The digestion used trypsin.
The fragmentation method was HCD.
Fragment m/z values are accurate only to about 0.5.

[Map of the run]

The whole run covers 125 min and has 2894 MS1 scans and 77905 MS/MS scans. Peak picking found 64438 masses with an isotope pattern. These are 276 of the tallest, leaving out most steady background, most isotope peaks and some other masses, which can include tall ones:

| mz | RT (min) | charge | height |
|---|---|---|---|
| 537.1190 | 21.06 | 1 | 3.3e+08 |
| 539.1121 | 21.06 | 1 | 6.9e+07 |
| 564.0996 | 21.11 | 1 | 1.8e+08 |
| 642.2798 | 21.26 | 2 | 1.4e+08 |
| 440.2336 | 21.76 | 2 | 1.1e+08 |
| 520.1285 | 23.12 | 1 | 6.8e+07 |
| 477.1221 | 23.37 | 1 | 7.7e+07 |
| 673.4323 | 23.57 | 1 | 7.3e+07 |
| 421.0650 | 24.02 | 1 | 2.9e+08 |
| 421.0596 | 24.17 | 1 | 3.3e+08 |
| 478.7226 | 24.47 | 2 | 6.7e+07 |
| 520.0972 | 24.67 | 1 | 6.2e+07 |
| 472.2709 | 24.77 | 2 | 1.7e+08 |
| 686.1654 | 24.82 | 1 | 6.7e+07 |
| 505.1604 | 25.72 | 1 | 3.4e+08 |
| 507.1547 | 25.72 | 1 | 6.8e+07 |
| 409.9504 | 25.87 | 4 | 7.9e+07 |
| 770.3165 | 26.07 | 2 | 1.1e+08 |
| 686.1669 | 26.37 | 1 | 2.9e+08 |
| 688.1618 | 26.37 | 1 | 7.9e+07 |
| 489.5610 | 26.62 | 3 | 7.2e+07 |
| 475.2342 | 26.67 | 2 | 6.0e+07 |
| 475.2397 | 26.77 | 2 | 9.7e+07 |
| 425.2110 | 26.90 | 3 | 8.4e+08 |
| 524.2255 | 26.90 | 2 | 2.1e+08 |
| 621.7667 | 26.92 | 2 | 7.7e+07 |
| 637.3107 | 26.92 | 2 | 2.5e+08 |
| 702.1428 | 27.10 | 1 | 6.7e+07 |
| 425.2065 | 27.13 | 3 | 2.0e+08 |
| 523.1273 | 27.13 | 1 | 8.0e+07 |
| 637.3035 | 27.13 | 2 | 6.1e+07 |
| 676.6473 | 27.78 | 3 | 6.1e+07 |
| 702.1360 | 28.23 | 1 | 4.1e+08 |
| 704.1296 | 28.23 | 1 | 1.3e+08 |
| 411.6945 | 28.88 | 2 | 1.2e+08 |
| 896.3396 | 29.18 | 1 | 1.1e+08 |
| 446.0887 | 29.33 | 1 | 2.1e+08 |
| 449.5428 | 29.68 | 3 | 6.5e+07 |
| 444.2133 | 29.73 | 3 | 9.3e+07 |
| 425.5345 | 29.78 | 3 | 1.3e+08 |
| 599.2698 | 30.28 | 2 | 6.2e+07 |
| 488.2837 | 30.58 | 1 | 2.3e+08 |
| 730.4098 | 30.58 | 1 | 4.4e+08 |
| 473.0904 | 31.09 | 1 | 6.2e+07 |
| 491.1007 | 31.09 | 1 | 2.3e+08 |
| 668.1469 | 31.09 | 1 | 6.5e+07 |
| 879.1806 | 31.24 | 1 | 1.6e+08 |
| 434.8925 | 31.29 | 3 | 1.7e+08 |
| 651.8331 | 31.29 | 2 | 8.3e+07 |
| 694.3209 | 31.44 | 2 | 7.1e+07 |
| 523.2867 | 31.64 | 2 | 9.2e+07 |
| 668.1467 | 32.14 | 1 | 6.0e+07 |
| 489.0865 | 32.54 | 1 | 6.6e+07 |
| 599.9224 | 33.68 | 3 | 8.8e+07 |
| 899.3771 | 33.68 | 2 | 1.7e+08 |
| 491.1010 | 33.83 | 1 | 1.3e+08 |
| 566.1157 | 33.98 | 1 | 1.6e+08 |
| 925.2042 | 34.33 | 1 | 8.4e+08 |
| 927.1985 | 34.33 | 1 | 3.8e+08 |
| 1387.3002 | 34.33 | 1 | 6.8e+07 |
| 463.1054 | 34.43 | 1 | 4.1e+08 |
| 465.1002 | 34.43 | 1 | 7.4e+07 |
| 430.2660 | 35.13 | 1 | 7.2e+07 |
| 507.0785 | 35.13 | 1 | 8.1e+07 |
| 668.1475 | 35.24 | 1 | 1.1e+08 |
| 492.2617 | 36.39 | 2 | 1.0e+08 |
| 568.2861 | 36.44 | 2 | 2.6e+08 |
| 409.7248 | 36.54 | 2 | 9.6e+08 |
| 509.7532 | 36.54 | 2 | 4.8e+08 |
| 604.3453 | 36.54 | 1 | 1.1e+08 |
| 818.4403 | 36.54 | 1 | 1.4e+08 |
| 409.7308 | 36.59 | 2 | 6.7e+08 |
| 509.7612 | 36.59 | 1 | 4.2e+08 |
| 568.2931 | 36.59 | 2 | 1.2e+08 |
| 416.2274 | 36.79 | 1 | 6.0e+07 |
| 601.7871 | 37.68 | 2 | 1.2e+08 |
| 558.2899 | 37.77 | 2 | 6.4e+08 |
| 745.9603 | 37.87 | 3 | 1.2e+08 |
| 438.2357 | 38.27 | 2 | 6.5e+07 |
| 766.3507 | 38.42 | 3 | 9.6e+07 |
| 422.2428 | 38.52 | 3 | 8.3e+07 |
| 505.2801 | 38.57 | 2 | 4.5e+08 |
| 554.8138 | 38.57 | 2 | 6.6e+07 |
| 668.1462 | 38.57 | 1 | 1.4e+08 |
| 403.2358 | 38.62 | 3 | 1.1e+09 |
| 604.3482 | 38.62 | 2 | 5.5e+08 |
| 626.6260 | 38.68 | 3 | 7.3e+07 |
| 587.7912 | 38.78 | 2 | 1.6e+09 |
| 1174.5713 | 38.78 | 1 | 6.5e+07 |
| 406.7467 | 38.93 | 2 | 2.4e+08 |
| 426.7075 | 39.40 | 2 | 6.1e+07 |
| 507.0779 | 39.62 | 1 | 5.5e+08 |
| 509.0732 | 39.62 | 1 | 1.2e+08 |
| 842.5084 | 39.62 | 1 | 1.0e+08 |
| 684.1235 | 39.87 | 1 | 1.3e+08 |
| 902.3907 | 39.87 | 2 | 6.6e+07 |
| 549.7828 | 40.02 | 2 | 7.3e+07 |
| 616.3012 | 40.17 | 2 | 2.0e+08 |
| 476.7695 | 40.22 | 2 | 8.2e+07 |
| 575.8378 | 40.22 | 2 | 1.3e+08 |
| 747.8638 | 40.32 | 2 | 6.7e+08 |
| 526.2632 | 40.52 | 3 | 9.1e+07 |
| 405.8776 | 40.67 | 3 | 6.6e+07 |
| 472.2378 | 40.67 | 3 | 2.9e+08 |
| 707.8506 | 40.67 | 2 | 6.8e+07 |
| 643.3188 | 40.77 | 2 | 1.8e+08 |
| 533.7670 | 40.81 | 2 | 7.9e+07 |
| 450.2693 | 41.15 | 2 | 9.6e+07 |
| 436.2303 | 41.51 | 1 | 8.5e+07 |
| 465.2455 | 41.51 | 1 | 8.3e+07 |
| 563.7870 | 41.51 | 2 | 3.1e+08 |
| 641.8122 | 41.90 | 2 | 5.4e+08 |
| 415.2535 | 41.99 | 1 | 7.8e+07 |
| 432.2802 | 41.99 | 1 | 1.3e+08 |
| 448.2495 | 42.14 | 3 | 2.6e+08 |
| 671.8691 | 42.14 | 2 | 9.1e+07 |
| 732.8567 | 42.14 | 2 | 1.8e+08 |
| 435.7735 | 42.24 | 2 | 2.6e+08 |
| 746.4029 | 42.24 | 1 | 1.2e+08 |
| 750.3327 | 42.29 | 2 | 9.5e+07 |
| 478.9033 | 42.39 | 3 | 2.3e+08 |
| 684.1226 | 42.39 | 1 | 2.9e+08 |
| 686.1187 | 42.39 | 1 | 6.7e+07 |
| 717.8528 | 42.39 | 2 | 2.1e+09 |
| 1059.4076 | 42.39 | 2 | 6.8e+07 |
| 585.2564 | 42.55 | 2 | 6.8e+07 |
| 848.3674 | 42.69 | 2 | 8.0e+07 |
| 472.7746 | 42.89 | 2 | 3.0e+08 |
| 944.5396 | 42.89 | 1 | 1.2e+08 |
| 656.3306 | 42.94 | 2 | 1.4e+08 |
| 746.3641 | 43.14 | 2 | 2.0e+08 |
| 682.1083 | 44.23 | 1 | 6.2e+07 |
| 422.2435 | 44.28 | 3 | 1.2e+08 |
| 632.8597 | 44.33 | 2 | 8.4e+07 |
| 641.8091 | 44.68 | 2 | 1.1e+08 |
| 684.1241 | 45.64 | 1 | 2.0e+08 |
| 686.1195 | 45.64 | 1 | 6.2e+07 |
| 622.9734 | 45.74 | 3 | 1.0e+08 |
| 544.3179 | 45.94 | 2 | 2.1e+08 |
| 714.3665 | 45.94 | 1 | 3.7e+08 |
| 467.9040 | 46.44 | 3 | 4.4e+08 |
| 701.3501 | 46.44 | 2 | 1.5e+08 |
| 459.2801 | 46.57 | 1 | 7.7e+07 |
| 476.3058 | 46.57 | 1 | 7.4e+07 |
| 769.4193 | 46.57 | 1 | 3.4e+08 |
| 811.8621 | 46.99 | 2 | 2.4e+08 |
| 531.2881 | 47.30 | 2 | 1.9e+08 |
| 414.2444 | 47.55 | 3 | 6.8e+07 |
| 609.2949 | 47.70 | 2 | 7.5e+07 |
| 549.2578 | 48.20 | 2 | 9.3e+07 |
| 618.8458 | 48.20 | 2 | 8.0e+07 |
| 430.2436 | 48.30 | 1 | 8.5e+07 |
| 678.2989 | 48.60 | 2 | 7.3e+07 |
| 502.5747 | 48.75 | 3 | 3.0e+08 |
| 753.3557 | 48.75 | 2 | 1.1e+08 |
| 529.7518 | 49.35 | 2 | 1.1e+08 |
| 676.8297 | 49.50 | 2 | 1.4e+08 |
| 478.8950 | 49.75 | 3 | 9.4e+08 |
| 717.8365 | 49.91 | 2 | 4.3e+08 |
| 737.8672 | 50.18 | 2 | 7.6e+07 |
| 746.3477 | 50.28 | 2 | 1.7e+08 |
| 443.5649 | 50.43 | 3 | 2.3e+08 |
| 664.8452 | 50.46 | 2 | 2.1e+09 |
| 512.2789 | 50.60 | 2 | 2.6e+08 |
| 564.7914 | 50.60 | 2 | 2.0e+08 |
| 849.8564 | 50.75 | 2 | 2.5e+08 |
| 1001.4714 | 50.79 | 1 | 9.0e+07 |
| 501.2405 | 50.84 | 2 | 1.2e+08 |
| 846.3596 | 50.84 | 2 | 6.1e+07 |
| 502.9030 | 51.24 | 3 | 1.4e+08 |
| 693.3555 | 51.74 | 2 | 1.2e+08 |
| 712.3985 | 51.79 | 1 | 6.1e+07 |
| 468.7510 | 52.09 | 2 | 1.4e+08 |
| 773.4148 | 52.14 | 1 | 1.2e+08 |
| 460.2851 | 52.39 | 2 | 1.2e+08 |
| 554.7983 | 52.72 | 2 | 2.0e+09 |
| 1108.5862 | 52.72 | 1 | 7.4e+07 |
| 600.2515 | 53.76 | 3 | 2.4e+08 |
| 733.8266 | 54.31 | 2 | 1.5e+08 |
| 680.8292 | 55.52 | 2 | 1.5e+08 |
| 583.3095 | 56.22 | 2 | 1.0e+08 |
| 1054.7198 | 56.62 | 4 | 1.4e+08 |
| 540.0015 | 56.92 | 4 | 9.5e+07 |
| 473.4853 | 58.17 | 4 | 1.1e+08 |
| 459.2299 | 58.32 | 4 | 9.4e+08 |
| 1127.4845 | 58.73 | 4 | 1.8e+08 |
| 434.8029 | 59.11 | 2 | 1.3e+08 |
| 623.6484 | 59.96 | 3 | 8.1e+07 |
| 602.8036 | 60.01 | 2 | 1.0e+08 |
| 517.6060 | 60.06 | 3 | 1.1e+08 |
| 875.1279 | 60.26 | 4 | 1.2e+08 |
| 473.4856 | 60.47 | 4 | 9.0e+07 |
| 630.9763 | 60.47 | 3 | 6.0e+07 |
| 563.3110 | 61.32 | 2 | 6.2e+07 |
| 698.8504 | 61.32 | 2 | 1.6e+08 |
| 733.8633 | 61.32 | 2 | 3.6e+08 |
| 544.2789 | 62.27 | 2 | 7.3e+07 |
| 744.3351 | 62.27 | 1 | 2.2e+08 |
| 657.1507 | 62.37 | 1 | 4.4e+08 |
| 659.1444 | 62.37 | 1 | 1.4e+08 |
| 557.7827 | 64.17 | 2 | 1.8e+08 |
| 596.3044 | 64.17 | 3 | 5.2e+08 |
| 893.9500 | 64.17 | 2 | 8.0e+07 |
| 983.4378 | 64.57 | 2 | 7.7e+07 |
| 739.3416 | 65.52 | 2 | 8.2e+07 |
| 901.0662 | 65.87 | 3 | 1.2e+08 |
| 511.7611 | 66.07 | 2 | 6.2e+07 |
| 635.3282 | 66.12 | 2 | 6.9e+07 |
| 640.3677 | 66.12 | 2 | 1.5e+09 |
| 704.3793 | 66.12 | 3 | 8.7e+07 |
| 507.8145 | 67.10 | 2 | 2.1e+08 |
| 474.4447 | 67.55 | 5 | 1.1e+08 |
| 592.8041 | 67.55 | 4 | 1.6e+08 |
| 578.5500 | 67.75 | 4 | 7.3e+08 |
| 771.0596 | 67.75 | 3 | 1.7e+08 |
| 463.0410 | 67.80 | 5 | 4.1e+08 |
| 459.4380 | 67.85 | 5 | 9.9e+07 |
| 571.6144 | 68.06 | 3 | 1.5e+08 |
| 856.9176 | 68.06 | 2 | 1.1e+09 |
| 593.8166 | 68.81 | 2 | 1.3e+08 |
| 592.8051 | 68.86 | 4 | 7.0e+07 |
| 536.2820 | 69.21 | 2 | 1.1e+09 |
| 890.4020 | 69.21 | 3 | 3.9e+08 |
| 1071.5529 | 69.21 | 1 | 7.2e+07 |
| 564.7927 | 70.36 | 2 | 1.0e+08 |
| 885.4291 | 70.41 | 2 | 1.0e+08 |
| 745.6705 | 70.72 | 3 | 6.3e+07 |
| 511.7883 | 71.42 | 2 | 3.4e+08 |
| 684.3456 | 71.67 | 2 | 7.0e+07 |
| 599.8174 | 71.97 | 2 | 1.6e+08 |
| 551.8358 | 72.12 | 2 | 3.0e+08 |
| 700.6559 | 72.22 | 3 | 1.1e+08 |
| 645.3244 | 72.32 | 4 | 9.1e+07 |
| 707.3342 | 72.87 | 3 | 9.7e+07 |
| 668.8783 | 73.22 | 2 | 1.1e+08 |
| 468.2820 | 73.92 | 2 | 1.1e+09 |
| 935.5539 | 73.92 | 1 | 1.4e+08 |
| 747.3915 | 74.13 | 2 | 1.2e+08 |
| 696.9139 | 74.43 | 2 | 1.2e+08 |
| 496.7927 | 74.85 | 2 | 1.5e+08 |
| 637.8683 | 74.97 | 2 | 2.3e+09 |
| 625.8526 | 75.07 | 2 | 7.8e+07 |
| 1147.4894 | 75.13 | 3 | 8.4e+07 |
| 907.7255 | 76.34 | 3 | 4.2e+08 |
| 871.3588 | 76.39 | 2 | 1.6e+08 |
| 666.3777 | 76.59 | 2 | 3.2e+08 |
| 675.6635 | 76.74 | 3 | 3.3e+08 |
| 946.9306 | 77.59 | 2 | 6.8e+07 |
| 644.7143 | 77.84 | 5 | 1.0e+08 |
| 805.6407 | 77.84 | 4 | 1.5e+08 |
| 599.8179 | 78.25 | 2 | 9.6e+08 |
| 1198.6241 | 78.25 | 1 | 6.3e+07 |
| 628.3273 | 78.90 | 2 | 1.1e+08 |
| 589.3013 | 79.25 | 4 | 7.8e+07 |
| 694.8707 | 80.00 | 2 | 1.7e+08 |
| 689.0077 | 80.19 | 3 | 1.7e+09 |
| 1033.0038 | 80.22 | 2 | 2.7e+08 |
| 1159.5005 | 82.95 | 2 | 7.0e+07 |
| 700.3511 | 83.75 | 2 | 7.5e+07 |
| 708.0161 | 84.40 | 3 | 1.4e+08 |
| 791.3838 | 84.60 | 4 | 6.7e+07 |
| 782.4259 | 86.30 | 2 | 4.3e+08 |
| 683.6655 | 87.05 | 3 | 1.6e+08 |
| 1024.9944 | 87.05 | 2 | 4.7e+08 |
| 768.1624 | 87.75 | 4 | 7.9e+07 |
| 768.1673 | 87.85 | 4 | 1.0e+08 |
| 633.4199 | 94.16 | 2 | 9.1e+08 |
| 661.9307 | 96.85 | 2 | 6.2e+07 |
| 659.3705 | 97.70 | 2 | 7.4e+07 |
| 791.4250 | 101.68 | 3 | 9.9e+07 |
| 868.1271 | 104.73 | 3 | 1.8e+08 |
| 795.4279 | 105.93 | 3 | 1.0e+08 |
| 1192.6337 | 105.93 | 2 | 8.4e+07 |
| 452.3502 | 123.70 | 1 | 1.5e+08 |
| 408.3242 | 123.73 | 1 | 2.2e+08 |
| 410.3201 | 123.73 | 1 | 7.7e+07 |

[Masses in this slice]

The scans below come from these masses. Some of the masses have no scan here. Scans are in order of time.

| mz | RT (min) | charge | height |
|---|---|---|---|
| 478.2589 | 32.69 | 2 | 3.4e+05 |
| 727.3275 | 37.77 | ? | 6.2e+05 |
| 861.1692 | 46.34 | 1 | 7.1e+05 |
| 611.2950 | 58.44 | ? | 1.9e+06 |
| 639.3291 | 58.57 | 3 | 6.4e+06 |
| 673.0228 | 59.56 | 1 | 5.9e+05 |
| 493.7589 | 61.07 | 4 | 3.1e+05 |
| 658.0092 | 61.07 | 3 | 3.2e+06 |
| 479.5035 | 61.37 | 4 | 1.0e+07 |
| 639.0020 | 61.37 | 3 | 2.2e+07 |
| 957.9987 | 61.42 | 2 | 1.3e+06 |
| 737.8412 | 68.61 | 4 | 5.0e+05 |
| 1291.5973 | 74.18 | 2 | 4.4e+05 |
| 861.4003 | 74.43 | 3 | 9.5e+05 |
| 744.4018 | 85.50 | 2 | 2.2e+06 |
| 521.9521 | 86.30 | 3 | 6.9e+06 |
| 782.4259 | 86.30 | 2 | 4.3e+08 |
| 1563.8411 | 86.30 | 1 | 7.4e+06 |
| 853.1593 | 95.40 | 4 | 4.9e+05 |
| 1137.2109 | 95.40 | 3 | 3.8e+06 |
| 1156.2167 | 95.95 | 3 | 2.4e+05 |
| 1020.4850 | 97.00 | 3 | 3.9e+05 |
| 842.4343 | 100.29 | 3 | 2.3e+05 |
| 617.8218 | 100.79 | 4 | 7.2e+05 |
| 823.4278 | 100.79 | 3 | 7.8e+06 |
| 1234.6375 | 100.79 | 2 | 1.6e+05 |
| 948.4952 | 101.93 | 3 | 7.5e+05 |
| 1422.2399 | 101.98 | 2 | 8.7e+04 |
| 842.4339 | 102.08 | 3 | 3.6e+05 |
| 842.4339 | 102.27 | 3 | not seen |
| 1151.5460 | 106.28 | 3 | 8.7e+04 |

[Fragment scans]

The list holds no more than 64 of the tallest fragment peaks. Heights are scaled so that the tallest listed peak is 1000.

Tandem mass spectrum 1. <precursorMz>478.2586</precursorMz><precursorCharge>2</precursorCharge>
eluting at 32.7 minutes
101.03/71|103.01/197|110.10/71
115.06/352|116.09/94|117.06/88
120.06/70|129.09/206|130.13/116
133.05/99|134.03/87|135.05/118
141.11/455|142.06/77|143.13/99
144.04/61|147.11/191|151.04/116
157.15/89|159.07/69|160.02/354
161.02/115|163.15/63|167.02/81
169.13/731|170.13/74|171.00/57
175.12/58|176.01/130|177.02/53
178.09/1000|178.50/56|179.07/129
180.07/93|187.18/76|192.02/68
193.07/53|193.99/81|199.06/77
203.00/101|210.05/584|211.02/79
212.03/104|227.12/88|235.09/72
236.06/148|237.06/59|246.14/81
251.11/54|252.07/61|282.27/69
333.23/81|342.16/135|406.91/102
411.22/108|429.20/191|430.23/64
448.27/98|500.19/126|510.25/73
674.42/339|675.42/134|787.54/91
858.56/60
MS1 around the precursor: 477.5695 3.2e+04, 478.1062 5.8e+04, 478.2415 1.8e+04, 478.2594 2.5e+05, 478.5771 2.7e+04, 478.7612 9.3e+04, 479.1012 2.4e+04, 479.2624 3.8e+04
Suggested sequence: PALPEDSVK
Chance of being right: 99%
Competing matches: none
Fragment matches:
- 129.09: y1-H2O
- 141.11: a2
- 147.11: y1
- 151.04: b2-H2O
- 169.13: b2
- 246.14: y2
- 282.27: b3
- 333.23: y3
- 448.27: y4
- 674.42: y6
- 675.42: y6 isotope
- 787.54: y7
- 858.56: y8

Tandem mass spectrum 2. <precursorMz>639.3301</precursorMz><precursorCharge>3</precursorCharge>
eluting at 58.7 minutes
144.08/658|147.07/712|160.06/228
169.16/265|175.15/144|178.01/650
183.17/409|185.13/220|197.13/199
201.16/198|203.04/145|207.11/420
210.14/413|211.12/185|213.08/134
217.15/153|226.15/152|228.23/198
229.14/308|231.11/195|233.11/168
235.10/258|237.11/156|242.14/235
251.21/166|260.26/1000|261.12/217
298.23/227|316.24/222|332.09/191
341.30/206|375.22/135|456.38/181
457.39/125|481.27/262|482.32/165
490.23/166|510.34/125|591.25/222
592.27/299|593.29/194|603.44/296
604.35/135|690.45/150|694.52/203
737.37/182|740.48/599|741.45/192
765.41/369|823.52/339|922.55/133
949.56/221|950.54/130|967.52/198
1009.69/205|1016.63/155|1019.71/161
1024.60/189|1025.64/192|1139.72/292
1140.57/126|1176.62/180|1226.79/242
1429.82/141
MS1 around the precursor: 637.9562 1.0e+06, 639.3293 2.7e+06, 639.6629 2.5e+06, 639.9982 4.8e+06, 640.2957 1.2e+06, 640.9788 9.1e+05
Suggested sequence: KVLDSFSN[+0.9840]GVQHLDDLK
Chance of being right: 98%
Competing matches: none
Fragment matches:
- 147.07: y1
- 228.23: b2
- 229.14: b4++
- 260.26: y2
- 341.30: b3
- 375.22: y3
- 456.38: b4
- 490.23: y4
- 603.44: y5
- 604.35: y5 isotope
- 690.45: b6
- 740.48: y6
- 741.45: y6 isotope
- 949.56: b9
- 950.54: b9 isotope
- 967.52: y8
- 1024.60: y9
- 1139.72: y10
- 1140.57: y10 isotope
- 1176.62: b11
- 1226.79: y11

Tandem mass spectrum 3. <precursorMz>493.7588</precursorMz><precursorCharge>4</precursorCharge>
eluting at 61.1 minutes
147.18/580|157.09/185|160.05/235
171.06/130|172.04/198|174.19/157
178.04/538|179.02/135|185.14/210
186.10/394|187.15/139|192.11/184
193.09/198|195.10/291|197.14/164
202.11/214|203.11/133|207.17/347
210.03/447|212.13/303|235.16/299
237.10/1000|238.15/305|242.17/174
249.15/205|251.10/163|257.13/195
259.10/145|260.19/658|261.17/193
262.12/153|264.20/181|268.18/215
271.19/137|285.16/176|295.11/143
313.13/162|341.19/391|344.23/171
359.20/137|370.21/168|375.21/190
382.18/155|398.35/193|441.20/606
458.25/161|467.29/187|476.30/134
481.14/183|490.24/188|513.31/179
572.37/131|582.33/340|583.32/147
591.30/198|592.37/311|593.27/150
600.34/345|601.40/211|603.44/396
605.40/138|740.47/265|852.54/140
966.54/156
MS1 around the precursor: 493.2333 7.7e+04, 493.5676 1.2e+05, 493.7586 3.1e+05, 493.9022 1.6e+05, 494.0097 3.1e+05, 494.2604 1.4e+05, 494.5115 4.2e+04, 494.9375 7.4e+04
Relative to scan 2, this peptide measures about 56.04 Da heavier. Shared peaks include scan 2's y1, y2, y3, y4, y5 and y6.
Suggested sequence: [+57.0215]-KVLDSFSNGVQHLDDLK
Chance of being right: 85%
Competing matches: none
Fragment matches:
- 147.18: y1
- 186.10: b1
- 242.17: y2-H2O
- 257.13: b4++ or a2
- 260.19: y2
- 268.18: b2-NH3
- 285.16: b2
- 375.21: y3
- 398.35: b3
- 490.24: y4
- 513.31: b4
- 572.37: a5
- 582.33: b5-H2O
- 600.34: b5
- 603.44: y5
- 740.47: y6

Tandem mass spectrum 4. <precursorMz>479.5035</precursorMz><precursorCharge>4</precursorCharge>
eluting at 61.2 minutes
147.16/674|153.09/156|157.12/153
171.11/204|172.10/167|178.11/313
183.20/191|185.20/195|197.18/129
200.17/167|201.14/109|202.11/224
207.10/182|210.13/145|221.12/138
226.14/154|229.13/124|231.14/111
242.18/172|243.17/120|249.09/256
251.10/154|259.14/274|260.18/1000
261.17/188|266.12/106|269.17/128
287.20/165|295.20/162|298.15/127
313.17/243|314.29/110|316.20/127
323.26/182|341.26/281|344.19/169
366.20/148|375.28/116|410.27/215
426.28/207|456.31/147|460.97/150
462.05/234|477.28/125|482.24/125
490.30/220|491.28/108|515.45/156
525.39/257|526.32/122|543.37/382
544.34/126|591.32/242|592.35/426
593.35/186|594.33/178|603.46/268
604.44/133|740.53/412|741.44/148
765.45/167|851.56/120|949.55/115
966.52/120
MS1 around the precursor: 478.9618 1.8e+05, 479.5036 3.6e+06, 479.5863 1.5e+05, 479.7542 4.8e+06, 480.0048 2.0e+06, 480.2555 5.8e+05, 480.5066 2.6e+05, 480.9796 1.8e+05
Against scan 3, the neutral mass is about 57.02 Da lighter. Shared peaks include scan 3's y1, y2, y3, y4, y5 and y6. Shifted by that mass: scan 3's b3 to 341.26, b4 to 456.31, b5 to 543.37.
Suggested sequence: KVLDSFSNGVQHLDDLK
Chance of being right: 99%
Competing matches: none
Fragment matches:
- 147.16: y1
- 260.18: y2
- 323.26: b3-H2O or y8+++
- 341.26: b3
- 375.28: y3
- 456.31: b4
- 490.30: y4
- 525.39: b5-H2O
- 543.37: b5
- 544.34: b5 isotope
- 603.46: y5
- 604.44: y5 isotope
- 740.53: y6
- 741.44: y6 isotope

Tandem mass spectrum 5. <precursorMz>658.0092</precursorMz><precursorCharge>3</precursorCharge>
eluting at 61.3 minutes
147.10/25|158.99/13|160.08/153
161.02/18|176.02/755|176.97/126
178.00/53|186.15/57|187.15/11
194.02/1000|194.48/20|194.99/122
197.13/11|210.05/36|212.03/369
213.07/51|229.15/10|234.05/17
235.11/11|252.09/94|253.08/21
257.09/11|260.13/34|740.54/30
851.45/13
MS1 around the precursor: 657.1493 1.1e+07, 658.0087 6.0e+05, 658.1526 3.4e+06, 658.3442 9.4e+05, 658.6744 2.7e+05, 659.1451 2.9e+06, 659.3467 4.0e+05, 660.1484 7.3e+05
Suggested sequence: [+57.0215]-KVLDSFSNGVQHLDDLK
Chance of being right: 35%
Competing matches: none
Fragment matches:
- 147.10: y1
- 186.15: b1
- 260.13: y2
- 740.54: y6

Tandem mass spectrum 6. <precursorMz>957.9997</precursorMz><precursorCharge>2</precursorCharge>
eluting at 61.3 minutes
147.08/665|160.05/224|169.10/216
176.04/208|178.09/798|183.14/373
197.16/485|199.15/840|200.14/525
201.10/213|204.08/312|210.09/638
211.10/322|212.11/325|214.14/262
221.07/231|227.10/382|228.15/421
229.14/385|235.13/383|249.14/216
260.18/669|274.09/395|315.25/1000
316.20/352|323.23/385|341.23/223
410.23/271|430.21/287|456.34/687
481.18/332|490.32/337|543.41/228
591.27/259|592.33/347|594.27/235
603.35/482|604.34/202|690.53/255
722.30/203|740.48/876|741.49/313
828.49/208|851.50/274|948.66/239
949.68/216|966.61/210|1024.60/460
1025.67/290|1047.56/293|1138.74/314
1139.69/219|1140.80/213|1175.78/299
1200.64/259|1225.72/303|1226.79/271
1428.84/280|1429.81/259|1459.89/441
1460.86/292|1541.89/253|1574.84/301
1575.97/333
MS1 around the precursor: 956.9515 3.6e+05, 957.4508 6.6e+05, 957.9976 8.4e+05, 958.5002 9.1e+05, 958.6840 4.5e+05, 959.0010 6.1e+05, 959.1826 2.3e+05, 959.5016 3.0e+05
Same neutral mass as scan 4, in a different charge state and at about the same time. Shared peaks include scan 4's b3, b4, b5, y1, y2, y4, y5 and y6.
Suggested sequence: KVLDSFSNGVQHLDDLK
Chance of being right: 99%
Competing matches: none
Fragment matches:
- 147.08: y1
- 228.15: b2
- 260.18: y2
- 323.23: b3-H2O
- 341.23: b3
- 456.34: b4
- 490.32: y4
- 543.41: b5
- 603.35: y5
- 604.34: y5 isotope
- 690.53: b6
- 740.48: y6
- 741.49: y6 isotope
- 828.49: b15++
- 851.50: y7-NH3
- 948.66: b9
- 1024.60: y9
- 1025.67: y9 isotope
- 1047.56: b10
- 1138.74: y10
- 1139.69: y10 isotope
- 1175.78: b11
- 1225.72: y11
- 1226.79: y11 isotope
- 1459.89: y13
- 1460.86: y13 isotope
- 1574.84: y14
- 1575.97: y14 isotope

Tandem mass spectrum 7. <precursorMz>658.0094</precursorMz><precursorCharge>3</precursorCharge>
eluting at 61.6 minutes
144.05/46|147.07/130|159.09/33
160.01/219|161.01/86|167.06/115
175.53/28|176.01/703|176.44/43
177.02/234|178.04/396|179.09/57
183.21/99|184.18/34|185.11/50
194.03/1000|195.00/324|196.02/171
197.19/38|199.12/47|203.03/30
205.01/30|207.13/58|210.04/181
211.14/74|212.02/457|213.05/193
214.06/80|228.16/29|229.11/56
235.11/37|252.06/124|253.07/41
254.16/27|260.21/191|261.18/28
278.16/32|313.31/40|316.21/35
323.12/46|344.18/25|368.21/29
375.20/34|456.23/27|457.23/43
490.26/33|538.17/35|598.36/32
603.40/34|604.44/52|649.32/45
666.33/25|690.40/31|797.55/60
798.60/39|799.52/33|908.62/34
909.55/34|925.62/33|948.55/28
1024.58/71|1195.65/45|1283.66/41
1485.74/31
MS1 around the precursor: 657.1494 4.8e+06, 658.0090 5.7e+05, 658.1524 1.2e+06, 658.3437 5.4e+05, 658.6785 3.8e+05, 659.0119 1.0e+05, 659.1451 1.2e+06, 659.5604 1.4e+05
Suggested sequence: KVLDSFSNGVQH[+57.0215]LDDLK
Chance of being right: 40%
Competing matches: none
Fragment matches:
- 147.07: y1
- 210.04: b2-H2O
- 228.16: b2
- 260.21: y2
- 313.31: a3
- 375.20: y3
- 456.23: b4
- 490.26: y4
- 598.36: y10++
- 603.40: y5
- 690.40: b6
- 797.55: y6
- 798.60: y6 isotope
- 925.62: y7
- 948.55: b9
- 1024.58: y8
- 1195.65: y10

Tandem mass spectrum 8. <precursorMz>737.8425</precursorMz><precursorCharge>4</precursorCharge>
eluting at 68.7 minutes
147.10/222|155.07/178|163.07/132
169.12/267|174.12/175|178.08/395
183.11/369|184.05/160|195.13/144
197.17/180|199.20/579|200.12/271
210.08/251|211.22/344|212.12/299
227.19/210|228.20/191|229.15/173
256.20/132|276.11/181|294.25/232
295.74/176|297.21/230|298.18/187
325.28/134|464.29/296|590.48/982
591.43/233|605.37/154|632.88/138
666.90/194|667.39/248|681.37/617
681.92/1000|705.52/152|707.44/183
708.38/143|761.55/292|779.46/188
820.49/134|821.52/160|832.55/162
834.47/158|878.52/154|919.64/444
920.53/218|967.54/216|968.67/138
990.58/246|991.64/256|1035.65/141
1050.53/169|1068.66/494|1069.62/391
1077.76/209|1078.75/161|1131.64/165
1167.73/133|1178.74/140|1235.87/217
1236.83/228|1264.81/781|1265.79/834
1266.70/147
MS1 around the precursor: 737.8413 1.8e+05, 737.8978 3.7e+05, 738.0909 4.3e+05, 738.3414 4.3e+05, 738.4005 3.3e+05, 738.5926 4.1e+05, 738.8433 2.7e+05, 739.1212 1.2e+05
Suggested sequence: DLSPSSSHEVKSSC[+57.0215]YSVFMLVNM[+15.9949]AEK
Chance of being right: 20%
Competing matches: ILEPTLKSLDE[+57.0215]C[+57.0215]C[+57.0215]HSESSAAC[+57.0215]LNEK (prob. 15%); ILEPTLKSLDEC[+57.0215]C[+57.0215]H[+57.0215]SESSAAC[+57.0215]LNEK (prob. 10%); ILEPTLKSLD[+57.0215]EC[+57.0215]C[+57.0215]HSESSAAC[+57.0215]LNEK (prob. 5%)
Fragment matches (top candidate):
- 147.10: y1
- 174.12: y3++
- 211.22: b2-H2O
- 276.11: y2
- 666.90: b18+++
- 707.44: y6
- 820.49: y7
- 878.52: y23+++
- 990.58: b18-H2O++
- 1167.73: b11

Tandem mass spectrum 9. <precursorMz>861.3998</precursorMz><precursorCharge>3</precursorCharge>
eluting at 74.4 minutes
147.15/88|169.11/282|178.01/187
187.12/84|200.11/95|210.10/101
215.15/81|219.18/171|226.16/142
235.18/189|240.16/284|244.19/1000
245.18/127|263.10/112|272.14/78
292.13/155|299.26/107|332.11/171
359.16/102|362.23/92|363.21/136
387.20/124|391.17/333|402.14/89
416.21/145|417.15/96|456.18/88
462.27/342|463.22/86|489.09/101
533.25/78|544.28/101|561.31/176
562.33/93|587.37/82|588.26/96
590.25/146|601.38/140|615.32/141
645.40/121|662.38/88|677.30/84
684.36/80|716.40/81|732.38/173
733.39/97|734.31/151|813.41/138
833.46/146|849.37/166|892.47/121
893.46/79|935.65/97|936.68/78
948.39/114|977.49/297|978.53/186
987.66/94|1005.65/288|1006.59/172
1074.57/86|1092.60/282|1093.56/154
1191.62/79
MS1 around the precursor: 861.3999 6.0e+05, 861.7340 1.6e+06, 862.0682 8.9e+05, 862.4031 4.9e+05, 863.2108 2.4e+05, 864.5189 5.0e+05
Suggested sequence: VYQAVTDDLPAAFVDGSTSGGDGDPK
Chance of being right: 99%
Competing matches: none
Fragment matches:
- 147.15: y1
- 226.16: y2-H2O
- 235.18: a2
- 244.19: y2
- 263.10: b2
- 359.16: y3
- 363.21: a3
- 391.17: b3
- 416.21: y4
- 462.27: b4
- 463.22: b4 isotope
- 533.25: a5
- 544.28: b5-NH3
- 561.31: b5
- 587.37: y13-H2O++ or b11++
- 588.26: y6
- 645.40: y7 or b6-NH3
- 662.38: b6
- 732.38: y8
- 733.39: y8 isotope
- 833.46: y9
- 892.47: b8
- 893.46: b8 isotope
- 977.49: y11
- 978.53: y11 isotope
- 1005.65: b9
- 1006.59: b9 isotope
- 1074.57: a10 or y12-H2O
- 1092.60: y12
- 1093.56: y12 isotope
- 1191.62: y13

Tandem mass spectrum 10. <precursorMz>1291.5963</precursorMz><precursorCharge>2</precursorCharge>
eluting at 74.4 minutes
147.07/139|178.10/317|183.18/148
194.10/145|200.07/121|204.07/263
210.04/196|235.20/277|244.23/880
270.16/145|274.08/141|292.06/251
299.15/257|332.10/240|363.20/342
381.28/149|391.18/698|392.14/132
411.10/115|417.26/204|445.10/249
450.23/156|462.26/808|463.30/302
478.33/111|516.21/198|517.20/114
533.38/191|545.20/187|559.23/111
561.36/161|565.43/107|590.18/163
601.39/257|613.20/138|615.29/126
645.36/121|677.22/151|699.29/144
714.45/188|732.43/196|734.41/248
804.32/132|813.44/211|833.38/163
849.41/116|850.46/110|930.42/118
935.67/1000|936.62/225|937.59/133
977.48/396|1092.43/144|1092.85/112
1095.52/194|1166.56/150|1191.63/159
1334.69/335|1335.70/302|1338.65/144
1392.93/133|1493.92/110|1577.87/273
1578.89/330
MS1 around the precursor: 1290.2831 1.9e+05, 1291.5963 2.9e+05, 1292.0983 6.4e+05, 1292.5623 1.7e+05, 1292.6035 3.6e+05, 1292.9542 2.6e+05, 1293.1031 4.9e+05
The same neutral mass as scan 9, at another charge and at about the same time. Shared peaks include scan 9's b5, y1, y2, y8, y9, y11, y12 and y13.
Suggested sequence: VYQAVTDDLPAAFVDGSTSGGDGDPK
Chance of being right: 99%
Competing matches: none
Fragment matches:
- 147.07: y1
- 235.20: a2
- 244.23: y2
- 363.20: a3
- 391.18: b3
- 392.14: b3 isotope
- 462.26: b4
- 463.30: b4 isotope
- 533.38: a5
- 561.36: b5
- 645.36: y7 or b6-NH3
- 714.45: y8-H2O
- 732.43: y8
- 833.38: y9
- 977.48: y11
- 1092.43: y12
- 1191.63: y13
- 1338.65: y14
- 1577.87: y17 or a15

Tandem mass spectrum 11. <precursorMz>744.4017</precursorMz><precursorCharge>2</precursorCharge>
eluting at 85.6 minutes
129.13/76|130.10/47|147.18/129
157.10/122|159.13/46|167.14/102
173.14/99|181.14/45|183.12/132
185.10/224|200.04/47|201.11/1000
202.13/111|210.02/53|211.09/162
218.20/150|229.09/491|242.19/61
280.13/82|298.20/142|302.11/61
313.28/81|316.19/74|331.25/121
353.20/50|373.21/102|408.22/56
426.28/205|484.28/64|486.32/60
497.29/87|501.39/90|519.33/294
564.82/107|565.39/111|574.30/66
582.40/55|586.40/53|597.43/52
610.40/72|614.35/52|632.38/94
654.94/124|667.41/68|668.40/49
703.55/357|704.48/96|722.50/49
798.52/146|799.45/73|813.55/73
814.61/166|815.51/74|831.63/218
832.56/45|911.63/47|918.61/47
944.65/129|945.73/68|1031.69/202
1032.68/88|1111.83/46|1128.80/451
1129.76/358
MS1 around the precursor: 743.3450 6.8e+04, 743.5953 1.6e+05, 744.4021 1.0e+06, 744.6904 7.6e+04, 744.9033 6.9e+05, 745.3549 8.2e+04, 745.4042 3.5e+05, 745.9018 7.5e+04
Suggested sequence: EVMPSIQALGMLAK
Chance of being right: 99%
Competing matches: none
Fragment matches:
- 129.13: y1-H2O
- 147.18: y1
- 201.11: a2
- 211.09: b2-H2O
- 218.20: y2
- 229.09: b2
- 313.28: y3-H2O
- 331.25: y3
- 501.39: y5-H2O
- 519.33: y5
- 564.82: y11++
- 614.35: y6-H2O
- 632.38: y6
- 703.55: y7
- 704.48: y7 isotope
- 813.55: y8-H2O
- 814.61: y8-NH3
- 815.51: y8-NH3 isotope
- 831.63: y8
- 832.56: y8 isotope
- 944.65: y9
- 945.73: y9 isotope
- 1031.69: y10
- 1032.68: y10 isotope
- 1128.80: y11
- 1129.76: y11 isotope

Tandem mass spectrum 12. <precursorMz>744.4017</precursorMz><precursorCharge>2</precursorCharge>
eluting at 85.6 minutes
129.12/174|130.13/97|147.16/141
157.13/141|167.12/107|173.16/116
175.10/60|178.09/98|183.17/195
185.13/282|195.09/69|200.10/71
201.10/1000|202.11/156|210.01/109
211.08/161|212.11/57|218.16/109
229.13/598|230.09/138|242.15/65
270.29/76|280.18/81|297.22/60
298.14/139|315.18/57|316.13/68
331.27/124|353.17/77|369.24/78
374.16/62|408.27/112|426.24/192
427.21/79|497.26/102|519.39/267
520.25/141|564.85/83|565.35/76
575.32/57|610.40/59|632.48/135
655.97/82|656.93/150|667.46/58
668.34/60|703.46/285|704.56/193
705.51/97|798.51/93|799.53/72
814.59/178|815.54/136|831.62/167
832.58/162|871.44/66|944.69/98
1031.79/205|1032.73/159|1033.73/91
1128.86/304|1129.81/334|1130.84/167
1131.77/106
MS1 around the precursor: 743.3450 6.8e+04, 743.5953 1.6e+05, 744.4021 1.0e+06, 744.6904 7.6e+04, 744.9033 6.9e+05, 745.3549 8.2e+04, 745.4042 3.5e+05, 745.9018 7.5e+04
Same precursor as scan 11 and at about the same time. The peaks in common include that scan's y5, y6, y7, y8, y9, y10, y11 and y11++.
Suggested sequence: EVMPSIQALGMLAK
Chance of being right: 99%
Competing matches: none
Fragment matches:
- 129.12: y1-H2O
- 147.16: y1
- 200.10: y2-H2O
- 201.10: a2
- 211.08: b2-H2O
- 218.16: y2
- 229.13: b2
- 331.27: y3
- 519.39: y5
- 564.85: y11++
- 632.48: y6
- 703.46: y7
- 814.59: y8-NH3
- 831.62: y8
- 944.69: y9
- 1031.79: y10
- 1032.73: y10 isotope
- 1128.86: y11

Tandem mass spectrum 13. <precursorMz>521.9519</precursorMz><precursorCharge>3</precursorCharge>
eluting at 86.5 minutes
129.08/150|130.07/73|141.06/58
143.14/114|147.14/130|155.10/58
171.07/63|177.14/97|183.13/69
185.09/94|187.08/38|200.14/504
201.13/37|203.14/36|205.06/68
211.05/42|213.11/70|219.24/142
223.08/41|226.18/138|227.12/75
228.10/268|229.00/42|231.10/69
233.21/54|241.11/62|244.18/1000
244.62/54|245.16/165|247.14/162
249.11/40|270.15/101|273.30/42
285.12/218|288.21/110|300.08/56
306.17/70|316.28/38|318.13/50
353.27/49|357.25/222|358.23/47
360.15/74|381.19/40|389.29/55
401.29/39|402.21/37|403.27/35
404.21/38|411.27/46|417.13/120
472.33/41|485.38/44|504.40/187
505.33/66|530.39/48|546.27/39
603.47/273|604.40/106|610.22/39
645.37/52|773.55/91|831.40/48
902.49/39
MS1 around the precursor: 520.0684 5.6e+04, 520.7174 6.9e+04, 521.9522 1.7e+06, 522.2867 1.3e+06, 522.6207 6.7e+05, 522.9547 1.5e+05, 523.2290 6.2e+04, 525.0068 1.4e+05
Suggested sequence: NLGFTEEGIVFLPK
Chance of being right: 99%
Competing matches: none
Fragment matches:
- 129.08: y1-H2O
- 143.14: b3++
- 147.14: y1
- 200.14: a2
- 226.18: y2-H2O
- 228.10: b2
- 244.18: y2
- 285.12: b3
- 357.25: y3
- 358.23: y3 isotope
- 504.40: y4
- 603.47: y5
- 773.55: y7
- 831.40: b8-NH3
- 902.49: y8

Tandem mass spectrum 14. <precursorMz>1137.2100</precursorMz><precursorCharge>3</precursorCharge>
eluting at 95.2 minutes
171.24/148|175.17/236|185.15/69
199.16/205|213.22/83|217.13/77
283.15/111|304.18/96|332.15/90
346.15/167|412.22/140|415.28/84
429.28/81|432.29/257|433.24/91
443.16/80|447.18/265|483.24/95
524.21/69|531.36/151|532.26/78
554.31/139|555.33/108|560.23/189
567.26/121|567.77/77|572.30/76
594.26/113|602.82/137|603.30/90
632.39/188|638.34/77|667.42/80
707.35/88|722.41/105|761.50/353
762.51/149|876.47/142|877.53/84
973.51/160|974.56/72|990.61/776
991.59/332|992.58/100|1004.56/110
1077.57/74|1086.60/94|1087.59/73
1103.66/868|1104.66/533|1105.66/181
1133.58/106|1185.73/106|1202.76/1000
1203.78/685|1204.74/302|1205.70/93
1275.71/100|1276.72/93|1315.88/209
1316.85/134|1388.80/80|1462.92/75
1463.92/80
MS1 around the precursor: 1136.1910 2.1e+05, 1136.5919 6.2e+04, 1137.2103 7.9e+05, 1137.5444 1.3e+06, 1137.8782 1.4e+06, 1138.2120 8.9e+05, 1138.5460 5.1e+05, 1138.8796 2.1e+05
Suggested sequence: VVFTDC[+57.0215]PGQEAALLTDDDFIVLNDETVQER
Chance of being right: 99%
Competing matches: none
Fragment matches:
- 171.24: a2
- 175.17: y1
- 199.16: b2
- 304.18: y2
- 346.15: b3
- 415.28: y3-NH3
- 429.28: b4-H2O
- 432.29: y3
- 433.24: y3 isotope
- 447.18: b4
- 531.36: y4
- 632.39: y5
- 638.34: b12++
- 722.41: b6
- 761.50: y6
- 762.51: y6 isotope
- 876.47: y7 or b8
- 973.51: y8-NH3
- 990.61: y8
- 991.59: y8 isotope
- 1004.56: b9
- 1086.60: y9-NH3
- 1087.59: y9-NH3 isotope
- 1103.66: y9 or y19++
- 1133.58: b10
- 1185.73: y10-NH3
- 1202.76: y10
- 1275.71: b12
- 1276.72: b12 isotope
- 1315.88: y11
- 1316.85: y11 isotope
- 1388.80: b13
- 1462.92: y12
- 1463.92: y12 isotope

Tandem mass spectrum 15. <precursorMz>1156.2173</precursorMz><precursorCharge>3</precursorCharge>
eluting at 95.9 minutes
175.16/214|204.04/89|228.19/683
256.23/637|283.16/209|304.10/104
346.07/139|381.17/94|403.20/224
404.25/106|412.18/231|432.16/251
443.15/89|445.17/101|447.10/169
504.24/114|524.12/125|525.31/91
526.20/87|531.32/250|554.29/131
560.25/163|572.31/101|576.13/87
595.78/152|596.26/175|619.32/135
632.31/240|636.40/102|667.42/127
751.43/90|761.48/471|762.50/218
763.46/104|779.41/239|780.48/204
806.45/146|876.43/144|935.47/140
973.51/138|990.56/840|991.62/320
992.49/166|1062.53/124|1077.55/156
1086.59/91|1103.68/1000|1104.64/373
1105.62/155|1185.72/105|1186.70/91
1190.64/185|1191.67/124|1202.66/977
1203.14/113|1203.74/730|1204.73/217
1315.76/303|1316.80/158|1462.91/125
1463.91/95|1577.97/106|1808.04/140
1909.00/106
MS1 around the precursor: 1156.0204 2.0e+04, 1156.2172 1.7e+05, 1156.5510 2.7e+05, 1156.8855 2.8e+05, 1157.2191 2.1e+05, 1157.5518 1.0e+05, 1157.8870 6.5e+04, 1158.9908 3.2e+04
Relative to scan 14, the neutral mass is about 57.02 Da heavier. Recurring here: scan 14's y3, y4, y5, y6, y8, y10, y11 and y12. Moved by the same mass: scan 14's b2 to 256.23, b3 to 403.20, b4 to 504.24, b6 to 779.41, b10 to 1190.64.
Suggested sequence: [+57.0215]-VVFTDC[+57.0215]PGQEAALLTDDDFIVLNDETVQER
Chance of being right: 70%
Competing matches: none
Fragment matches:
- 175.16: y1
- 228.19: a2
- 256.23: b2
- 304.10: y2
- 403.20: b3
- 432.16: y3
- 504.24: b4
- 531.32: y4
- 595.78: b10++
- 619.32: b5
- 632.31: y5
- 751.43: a6
- 761.48: y6
- 762.50: y6 isotope
- 779.41: b6
- 876.43: y7 or b7
- 973.51: y8-NH3
- 990.56: y8
- 991.62: y8 isotope
- 1086.59: y9-NH3
- 1103.68: y9 or y19++
- 1185.72: y10-NH3
- 1186.70: y10-NH3 isotope
- 1190.64: b10
- 1191.67: b10 isotope
- 1202.66: y10
- 1315.76: y11
- 1316.80: y11 isotope
- 1462.91: y12
- 1463.91: y12 isotope
- 1577.97: y13
- 1808.04: y15
- 1909.00: y16

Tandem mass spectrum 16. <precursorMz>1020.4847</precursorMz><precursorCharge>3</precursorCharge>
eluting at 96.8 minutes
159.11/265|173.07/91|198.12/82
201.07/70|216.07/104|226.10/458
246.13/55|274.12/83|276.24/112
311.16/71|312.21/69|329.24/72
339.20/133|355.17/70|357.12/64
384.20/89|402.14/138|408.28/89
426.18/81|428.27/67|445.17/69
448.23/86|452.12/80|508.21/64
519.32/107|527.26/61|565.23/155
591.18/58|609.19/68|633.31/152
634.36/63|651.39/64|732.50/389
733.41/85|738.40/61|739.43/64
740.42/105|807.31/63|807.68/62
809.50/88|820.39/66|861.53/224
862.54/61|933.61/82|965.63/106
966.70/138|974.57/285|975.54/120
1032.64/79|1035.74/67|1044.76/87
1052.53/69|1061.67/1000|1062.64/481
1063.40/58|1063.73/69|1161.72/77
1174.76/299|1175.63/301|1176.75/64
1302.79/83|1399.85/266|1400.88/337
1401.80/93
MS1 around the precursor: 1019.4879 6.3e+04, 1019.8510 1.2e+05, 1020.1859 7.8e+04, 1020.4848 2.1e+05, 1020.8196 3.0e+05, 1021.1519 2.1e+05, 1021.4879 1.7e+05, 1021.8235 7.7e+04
Suggested sequence: NTWYLFQVTDGDGYPQISLEVNSQER
Chance of being right: 99%
Competing matches: none
Fragment matches:
- 159.11: Imm-W
- 198.12: b2-H2O
- 216.07: b2
- 384.20: b3-H2O
- 402.14: b3
- 519.32: y4
- 565.23: b4
- 633.31: y5
- 634.36: y5 isotope
- 732.50: y6
- 733.41: y6 isotope
- 740.42: b13-H2O++
- 807.31: b6-H2O
- 861.53: y7
- 862.54: y7 isotope
- 974.57: y8
- 975.54: y8 isotope
- 1052.53: b8
- 1061.67: y9
- 1062.64: y9 isotope
- 1174.76: y10
- 1302.79: y11
- 1399.85: y12

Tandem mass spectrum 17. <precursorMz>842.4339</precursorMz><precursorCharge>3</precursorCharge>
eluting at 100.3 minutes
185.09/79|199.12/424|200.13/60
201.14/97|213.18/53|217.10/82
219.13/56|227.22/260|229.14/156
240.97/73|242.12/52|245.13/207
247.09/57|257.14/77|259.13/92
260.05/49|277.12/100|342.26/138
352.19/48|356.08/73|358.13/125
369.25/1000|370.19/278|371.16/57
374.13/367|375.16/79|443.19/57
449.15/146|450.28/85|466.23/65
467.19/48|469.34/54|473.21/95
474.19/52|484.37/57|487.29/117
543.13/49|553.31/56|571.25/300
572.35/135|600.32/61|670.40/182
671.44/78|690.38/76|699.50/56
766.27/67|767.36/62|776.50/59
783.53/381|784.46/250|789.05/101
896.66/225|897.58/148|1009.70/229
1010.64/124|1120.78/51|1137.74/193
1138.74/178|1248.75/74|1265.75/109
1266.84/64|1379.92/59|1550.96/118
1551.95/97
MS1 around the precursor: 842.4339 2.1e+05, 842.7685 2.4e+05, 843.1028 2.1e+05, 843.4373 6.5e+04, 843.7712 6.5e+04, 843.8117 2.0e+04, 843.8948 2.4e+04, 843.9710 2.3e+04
Suggested sequence: ILDEEVFEGDIQQLLLVSDH[+57.0215]R
Chance of being right: 75%
Competing matches: none
Fragment matches:
- 185.09: y2++
- 199.12: a2
- 227.22: b2
- 342.26: b3
- 352.19: y2-NH3
- 369.25: y2
- 370.19: y2 isotope
- 449.15: y7++
- 466.23: y3-H2O
- 484.37: y3
- 553.31: y4-H2O
- 571.25: y4
- 572.35: y4 isotope
- 600.32: b5
- 670.40: y5
- 699.50: b6
- 783.53: y6
- 784.46: y6 isotope
- 896.66: y7
- 897.58: y7 isotope
- 1009.70: y8
- 1010.64: y8 isotope
- 1137.74: y9
- 1248.75: y10-NH3
- 1265.75: y10
- 1266.84: y10 isotope
- 1550.96: y13
- 1551.95: y13 isotope

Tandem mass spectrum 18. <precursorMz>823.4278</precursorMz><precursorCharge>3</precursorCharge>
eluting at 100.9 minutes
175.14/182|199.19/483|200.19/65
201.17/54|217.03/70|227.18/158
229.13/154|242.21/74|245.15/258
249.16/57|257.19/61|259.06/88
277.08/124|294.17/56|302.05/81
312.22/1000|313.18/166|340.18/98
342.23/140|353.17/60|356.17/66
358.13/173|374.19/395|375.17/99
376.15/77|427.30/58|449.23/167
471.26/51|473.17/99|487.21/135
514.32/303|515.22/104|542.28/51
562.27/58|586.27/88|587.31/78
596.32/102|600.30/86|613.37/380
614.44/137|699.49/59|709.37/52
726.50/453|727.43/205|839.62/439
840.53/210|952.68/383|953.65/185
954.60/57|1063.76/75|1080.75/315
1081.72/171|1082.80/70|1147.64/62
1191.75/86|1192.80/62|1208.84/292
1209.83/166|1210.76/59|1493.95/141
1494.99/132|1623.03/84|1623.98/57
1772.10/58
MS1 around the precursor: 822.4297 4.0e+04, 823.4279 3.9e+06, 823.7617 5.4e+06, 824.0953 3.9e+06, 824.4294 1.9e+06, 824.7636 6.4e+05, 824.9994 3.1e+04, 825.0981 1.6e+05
Suggested sequence: ILDEEVFEGDIQQLLLVSDHR
Chance of being right: 99%
Competing matches: none
Fragment matches:
- 175.14: y1
- 199.19: a2
- 227.18: b2
- 294.17: y2-H2O
- 312.22: y2
- 342.23: b3
- 427.30: y3
- 471.26: b4
- 514.32: y4
- 515.22: y4 isotope
- 600.30: b5
- 613.37: y5
- 614.44: y5 isotope
- 699.49: b6
- 709.37: y6-NH3
- 726.50: y6
- 727.43: y6 isotope
- 839.62: y7
- 840.53: y7 isotope
- 952.68: y8
- 953.65: y8 isotope
- 1063.76: y9-NH3
- 1080.75: y9
- 1081.72: y9 isotope
- 1191.75: y10-NH3
- 1192.80: y10-NH3 isotope
- 1208.84: y10
- 1209.83: y10 isotope
- 1493.95: y13
- 1494.99: y13 isotope
- 1623.03: y14
- 1623.98: y14 isotope

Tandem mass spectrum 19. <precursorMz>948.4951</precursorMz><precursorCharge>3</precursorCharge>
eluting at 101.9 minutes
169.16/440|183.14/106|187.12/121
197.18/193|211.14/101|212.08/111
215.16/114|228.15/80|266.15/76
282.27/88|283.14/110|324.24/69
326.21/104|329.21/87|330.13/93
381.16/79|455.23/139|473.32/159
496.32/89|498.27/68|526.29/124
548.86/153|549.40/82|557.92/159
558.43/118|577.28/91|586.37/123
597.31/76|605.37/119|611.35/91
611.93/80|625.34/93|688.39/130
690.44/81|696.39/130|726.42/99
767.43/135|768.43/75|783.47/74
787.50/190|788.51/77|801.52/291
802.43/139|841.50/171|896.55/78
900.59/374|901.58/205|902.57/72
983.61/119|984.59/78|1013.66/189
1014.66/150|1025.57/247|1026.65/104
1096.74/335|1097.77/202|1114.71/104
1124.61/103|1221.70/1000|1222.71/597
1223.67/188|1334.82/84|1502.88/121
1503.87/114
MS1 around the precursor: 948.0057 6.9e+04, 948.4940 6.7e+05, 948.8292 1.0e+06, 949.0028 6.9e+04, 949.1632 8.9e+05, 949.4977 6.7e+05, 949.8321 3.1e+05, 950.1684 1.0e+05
Suggested sequence: LPIFDSQVITINPALPVEEAAEDYAK
Chance of being right: 99%
Competing matches: none
Fragment matches:
- 183.14: a2
- 211.14: b2
- 324.24: b3
- 381.16: y3
- 496.32: y4
- 557.92: b10++
- 586.37: b5
- 611.35: y11++
- 625.34: y5
- 696.39: y6
- 767.43: y7
- 768.43: y7 isotope
- 783.47: b7-H2O
- 801.52: b7
- 802.43: b7 isotope
- 896.55: y8
- 900.59: b8
- 901.58: b8 isotope
- 1013.66: b9
- 1014.66: b9 isotope
- 1025.57: y9
- 1026.65: y9 isotope
- 1096.74: b10-H2O
- 1097.77: b10-H2O isotope
- 1114.71: b10
- 1124.61: y10
- 1221.70: y11
- 1222.71: y11 isotope
- 1334.82: y12
- 1502.88: y14
- 1503.87: y14 isotope

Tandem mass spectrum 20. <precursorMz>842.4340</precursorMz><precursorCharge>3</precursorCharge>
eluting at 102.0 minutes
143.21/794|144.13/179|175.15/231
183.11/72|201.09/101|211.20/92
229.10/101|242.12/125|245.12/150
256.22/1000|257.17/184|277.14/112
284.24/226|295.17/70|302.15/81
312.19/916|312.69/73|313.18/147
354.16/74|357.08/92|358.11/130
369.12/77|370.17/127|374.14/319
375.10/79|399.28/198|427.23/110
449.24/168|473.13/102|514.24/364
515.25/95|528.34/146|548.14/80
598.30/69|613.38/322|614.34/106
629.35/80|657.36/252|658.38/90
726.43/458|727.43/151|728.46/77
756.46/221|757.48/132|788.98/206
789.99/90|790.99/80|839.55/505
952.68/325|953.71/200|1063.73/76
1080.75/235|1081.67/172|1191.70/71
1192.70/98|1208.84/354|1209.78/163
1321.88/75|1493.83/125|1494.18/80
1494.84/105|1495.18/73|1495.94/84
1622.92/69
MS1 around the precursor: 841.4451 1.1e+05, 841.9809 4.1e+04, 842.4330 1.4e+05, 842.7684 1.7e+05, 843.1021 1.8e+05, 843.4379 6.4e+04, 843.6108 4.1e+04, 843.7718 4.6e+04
Against scan 18, this peptide measures about 57.02 Da heavier. Shared peaks include that scan's y5, y6, y7, y8, y9, y10, y13 and y14. Shifted by that mass: scan 18's b2 to 284.24, b3 to 399.28, b4 to 528.34, b5 to 657.36, b6 to 756.46.
Suggested sequence: [+57.0215]-ILDEEVFEGDIQQLLLVSDHR
Chance of being right: 75%
Competing matches: none
Fragment matches:
- 143.21: a1
- 175.15: y1
- 256.22: a2
- 284.24: b2
- 295.17: y2-NH3
- 312.19: y2
- 399.28: b3
- 427.23: y3
- 514.24: y4
- 515.25: y4 isotope
- 528.34: b4
- 613.38: y5
- 614.34: y5 isotope
- 629.35: a5
- 657.36: b5
- 658.38: b5 isotope
- 726.43: y6
- 727.43: y6 isotope
- 756.46: b6
- 757.48: b6 isotope
- 839.55: y7
- 952.68: y8
- 953.71: y8 isotope
- 1063.73: y9-NH3
- 1080.75: y9
- 1081.67: y9 isotope
- 1191.70: y10-NH3
- 1208.84: y10
- 1209.78: y10 isotope
- 1321.88: y11
- 1493.83: y13
- 1622.92: y14

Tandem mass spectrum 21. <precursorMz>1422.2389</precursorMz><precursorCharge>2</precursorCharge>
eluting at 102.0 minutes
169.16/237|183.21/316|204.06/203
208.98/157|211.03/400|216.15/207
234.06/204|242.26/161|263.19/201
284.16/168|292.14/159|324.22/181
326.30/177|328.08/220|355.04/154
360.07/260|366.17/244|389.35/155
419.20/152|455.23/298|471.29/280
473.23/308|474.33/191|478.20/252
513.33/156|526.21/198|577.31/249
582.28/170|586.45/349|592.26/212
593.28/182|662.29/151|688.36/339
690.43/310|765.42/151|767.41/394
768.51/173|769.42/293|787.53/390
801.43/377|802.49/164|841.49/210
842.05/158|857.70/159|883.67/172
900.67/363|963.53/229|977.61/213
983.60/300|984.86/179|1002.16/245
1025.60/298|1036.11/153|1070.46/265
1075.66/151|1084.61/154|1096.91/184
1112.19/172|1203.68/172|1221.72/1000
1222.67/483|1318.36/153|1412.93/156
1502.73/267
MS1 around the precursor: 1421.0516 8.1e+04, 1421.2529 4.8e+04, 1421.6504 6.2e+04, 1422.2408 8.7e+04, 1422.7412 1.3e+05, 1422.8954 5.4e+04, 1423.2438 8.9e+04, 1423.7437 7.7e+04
The same neutral mass as scan 19, in a different charge state and at about the same time. Shared peaks include that scan's b3, b5, b7, b8, y7, y9, y11 and y14.
Suggested sequence: LPIFDSQVITINPALPVEEAAEDYAK
Chance of being right: 90%
Competing matches: none
Fragment matches:
- 183.21: a2
- 211.03: b2
- 324.22: b3
- 471.29: b4
- 478.20: y4-H2O
- 586.45: b5
- 767.41: y7
- 768.51: y7 isotope
- 801.43: b7
- 802.49: b7 isotope
- 883.67: b8-NH3
- 900.67: b8
- 1025.60: y9
- 1203.68: y11-H2O
- 1221.72: y11
- 1222.67: y11 isotope
- 1502.73: y14

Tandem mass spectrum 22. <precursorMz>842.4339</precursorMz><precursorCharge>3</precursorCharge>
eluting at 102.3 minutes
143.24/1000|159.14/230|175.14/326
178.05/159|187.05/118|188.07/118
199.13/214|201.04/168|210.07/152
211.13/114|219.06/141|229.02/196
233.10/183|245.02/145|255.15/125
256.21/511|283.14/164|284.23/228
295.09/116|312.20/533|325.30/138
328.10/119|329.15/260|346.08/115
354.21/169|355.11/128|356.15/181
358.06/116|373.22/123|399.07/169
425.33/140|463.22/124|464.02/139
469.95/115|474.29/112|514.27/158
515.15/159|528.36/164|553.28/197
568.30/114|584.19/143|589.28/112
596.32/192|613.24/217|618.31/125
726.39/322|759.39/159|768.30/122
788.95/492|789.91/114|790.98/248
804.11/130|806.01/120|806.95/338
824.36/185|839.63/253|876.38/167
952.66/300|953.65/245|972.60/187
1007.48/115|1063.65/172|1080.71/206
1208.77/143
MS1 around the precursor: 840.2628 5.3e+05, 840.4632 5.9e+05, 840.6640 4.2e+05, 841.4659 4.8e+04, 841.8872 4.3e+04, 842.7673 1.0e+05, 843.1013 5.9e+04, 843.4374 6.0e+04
Relative to scan 18, the neutral mass is about 57.02 Da heavier. Recurring here: that scan's y2, y4, y5, y6, y7, y8, y9 and y10. Shifted by that mass: scan 18's b2 to 284.23, b4 to 528.36.
Suggested sequence: [+57.0215]-ILDEEVFEGDIQQLLLVSDHR
Chance of being right: 75%
Competing matches: none
Fragment matches:
- 143.24: a1
- 175.14: y1
- 256.21: a2
- 284.23: b2
- 312.20: y2
- 514.27: y4
- 528.36: b4
- 613.24: y5
- 726.39: y6
- 839.63: y7
- 952.66: y8
- 1063.65: y9-NH3
- 1080.71: y9
- 1208.77: y10

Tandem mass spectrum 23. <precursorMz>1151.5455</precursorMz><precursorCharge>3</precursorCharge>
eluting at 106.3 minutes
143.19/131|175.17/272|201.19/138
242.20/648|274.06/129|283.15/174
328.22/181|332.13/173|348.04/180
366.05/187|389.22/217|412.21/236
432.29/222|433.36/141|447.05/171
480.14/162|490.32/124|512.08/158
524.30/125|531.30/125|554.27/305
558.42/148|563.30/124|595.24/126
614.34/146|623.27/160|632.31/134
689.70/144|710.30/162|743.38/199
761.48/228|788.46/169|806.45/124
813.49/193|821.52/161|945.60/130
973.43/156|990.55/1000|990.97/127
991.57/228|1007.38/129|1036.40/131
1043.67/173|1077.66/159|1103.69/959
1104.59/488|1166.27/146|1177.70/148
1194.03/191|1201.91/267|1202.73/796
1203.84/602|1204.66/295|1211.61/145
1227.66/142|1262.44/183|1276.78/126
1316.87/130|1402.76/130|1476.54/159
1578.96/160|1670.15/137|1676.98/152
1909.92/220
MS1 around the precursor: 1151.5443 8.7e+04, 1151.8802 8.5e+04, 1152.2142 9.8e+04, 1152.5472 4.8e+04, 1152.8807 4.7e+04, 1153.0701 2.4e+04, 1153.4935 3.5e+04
Suggested sequence: [+43.0058]-VVFTDC[+57.0215]PGQEAALLTDDDFIVLNDETVQER
Chance of being right: 40%
Competing matches: none
Fragment matches:
- 143.19: b1
- 175.17: y1
- 242.20: b2
- 389.22: b3
- 432.29: y3
- 490.32: b4
- 524.30: b9++
- 531.30: y4
- 614.34: y5-H2O
- 632.31: y5
- 743.38: y6-H2O
- 761.48: y6
- 973.43: y8-NH3
- 990.55: y8
- 1103.69: y9 or y19++
- 1202.73: y10

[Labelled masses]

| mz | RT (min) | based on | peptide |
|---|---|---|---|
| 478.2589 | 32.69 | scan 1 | PALPEDSVK |
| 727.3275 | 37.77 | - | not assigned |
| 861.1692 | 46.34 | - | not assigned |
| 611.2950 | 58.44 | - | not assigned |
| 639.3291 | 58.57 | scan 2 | KVLDSFSN[+0.9840]GVQHLDDLK |
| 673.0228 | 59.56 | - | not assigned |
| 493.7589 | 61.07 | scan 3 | [+57.0215]-KVLDSFSNGVQHLDDLK |
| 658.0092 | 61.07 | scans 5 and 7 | KVLDSFSNGVQH[+57.0215]LDDLK (only a guess) |
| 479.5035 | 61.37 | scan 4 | KVLDSFSNGVQHLDDLK |
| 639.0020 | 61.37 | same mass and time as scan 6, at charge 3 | KVLDSFSNGVQHLDDLK |
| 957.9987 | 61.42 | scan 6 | KVLDSFSNGVQHLDDLK |
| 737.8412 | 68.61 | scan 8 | DLSPSSSHEVKSSC[+57.0215]YSVFMLVNM[+15.9949]AEK (only a guess) |
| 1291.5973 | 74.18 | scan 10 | VYQAVTDDLPAAFVDGSTSGGDGDPK |
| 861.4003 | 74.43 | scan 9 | VYQAVTDDLPAAFVDGSTSGGDGDPK |
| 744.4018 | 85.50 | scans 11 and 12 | EVMPSIQALGMLAK |
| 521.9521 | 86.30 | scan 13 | NLGFTEEGIVFLPK |
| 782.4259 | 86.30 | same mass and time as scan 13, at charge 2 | NLGFTEEGIVFLPK |
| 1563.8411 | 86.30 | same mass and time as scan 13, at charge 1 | NLGFTEEGIVFLPK |
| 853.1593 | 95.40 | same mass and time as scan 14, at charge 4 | VVFTDC[+57.0215]PGQEAALLTDDDFIVLNDETVQER |
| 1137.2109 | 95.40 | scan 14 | VVFTDC[+57.0215]PGQEAALLTDDDFIVLNDETVQER |
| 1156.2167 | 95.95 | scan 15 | [+57.0215]-VVFTDC[+57.0215]PGQEAALLTDDDFIVLNDETVQER (uncertain) |
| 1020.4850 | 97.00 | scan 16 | NTWYLFQVTDGDGYPQISLEVNSQER |
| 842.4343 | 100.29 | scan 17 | ILDEEVFEGDIQQLLLVSDH[+57.0215]R (uncertain) |
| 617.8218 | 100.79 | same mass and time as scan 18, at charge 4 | ILDEEVFEGDIQQLLLVSDHR |
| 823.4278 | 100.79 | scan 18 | ILDEEVFEGDIQQLLLVSDHR |
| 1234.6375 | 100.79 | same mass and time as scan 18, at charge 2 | ILDEEVFEGDIQQLLLVSDHR |
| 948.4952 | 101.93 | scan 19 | LPIFDSQVITINPALPVEEAAEDYAK |
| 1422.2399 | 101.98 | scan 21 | LPIFDSQVITINPALPVEEAAEDYAK |
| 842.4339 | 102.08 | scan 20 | [+57.0215]-ILDEEVFEGDIQQLLLVSDHR (uncertain) |
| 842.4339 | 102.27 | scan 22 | [+57.0215]-ILDEEVFEGDIQQLLLVSDHR (uncertain) |
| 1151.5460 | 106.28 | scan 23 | [+43.0058]-VVFTDC[+57.0215]PGQEAALLTDDDFIVLNDETVQER (only a guess) |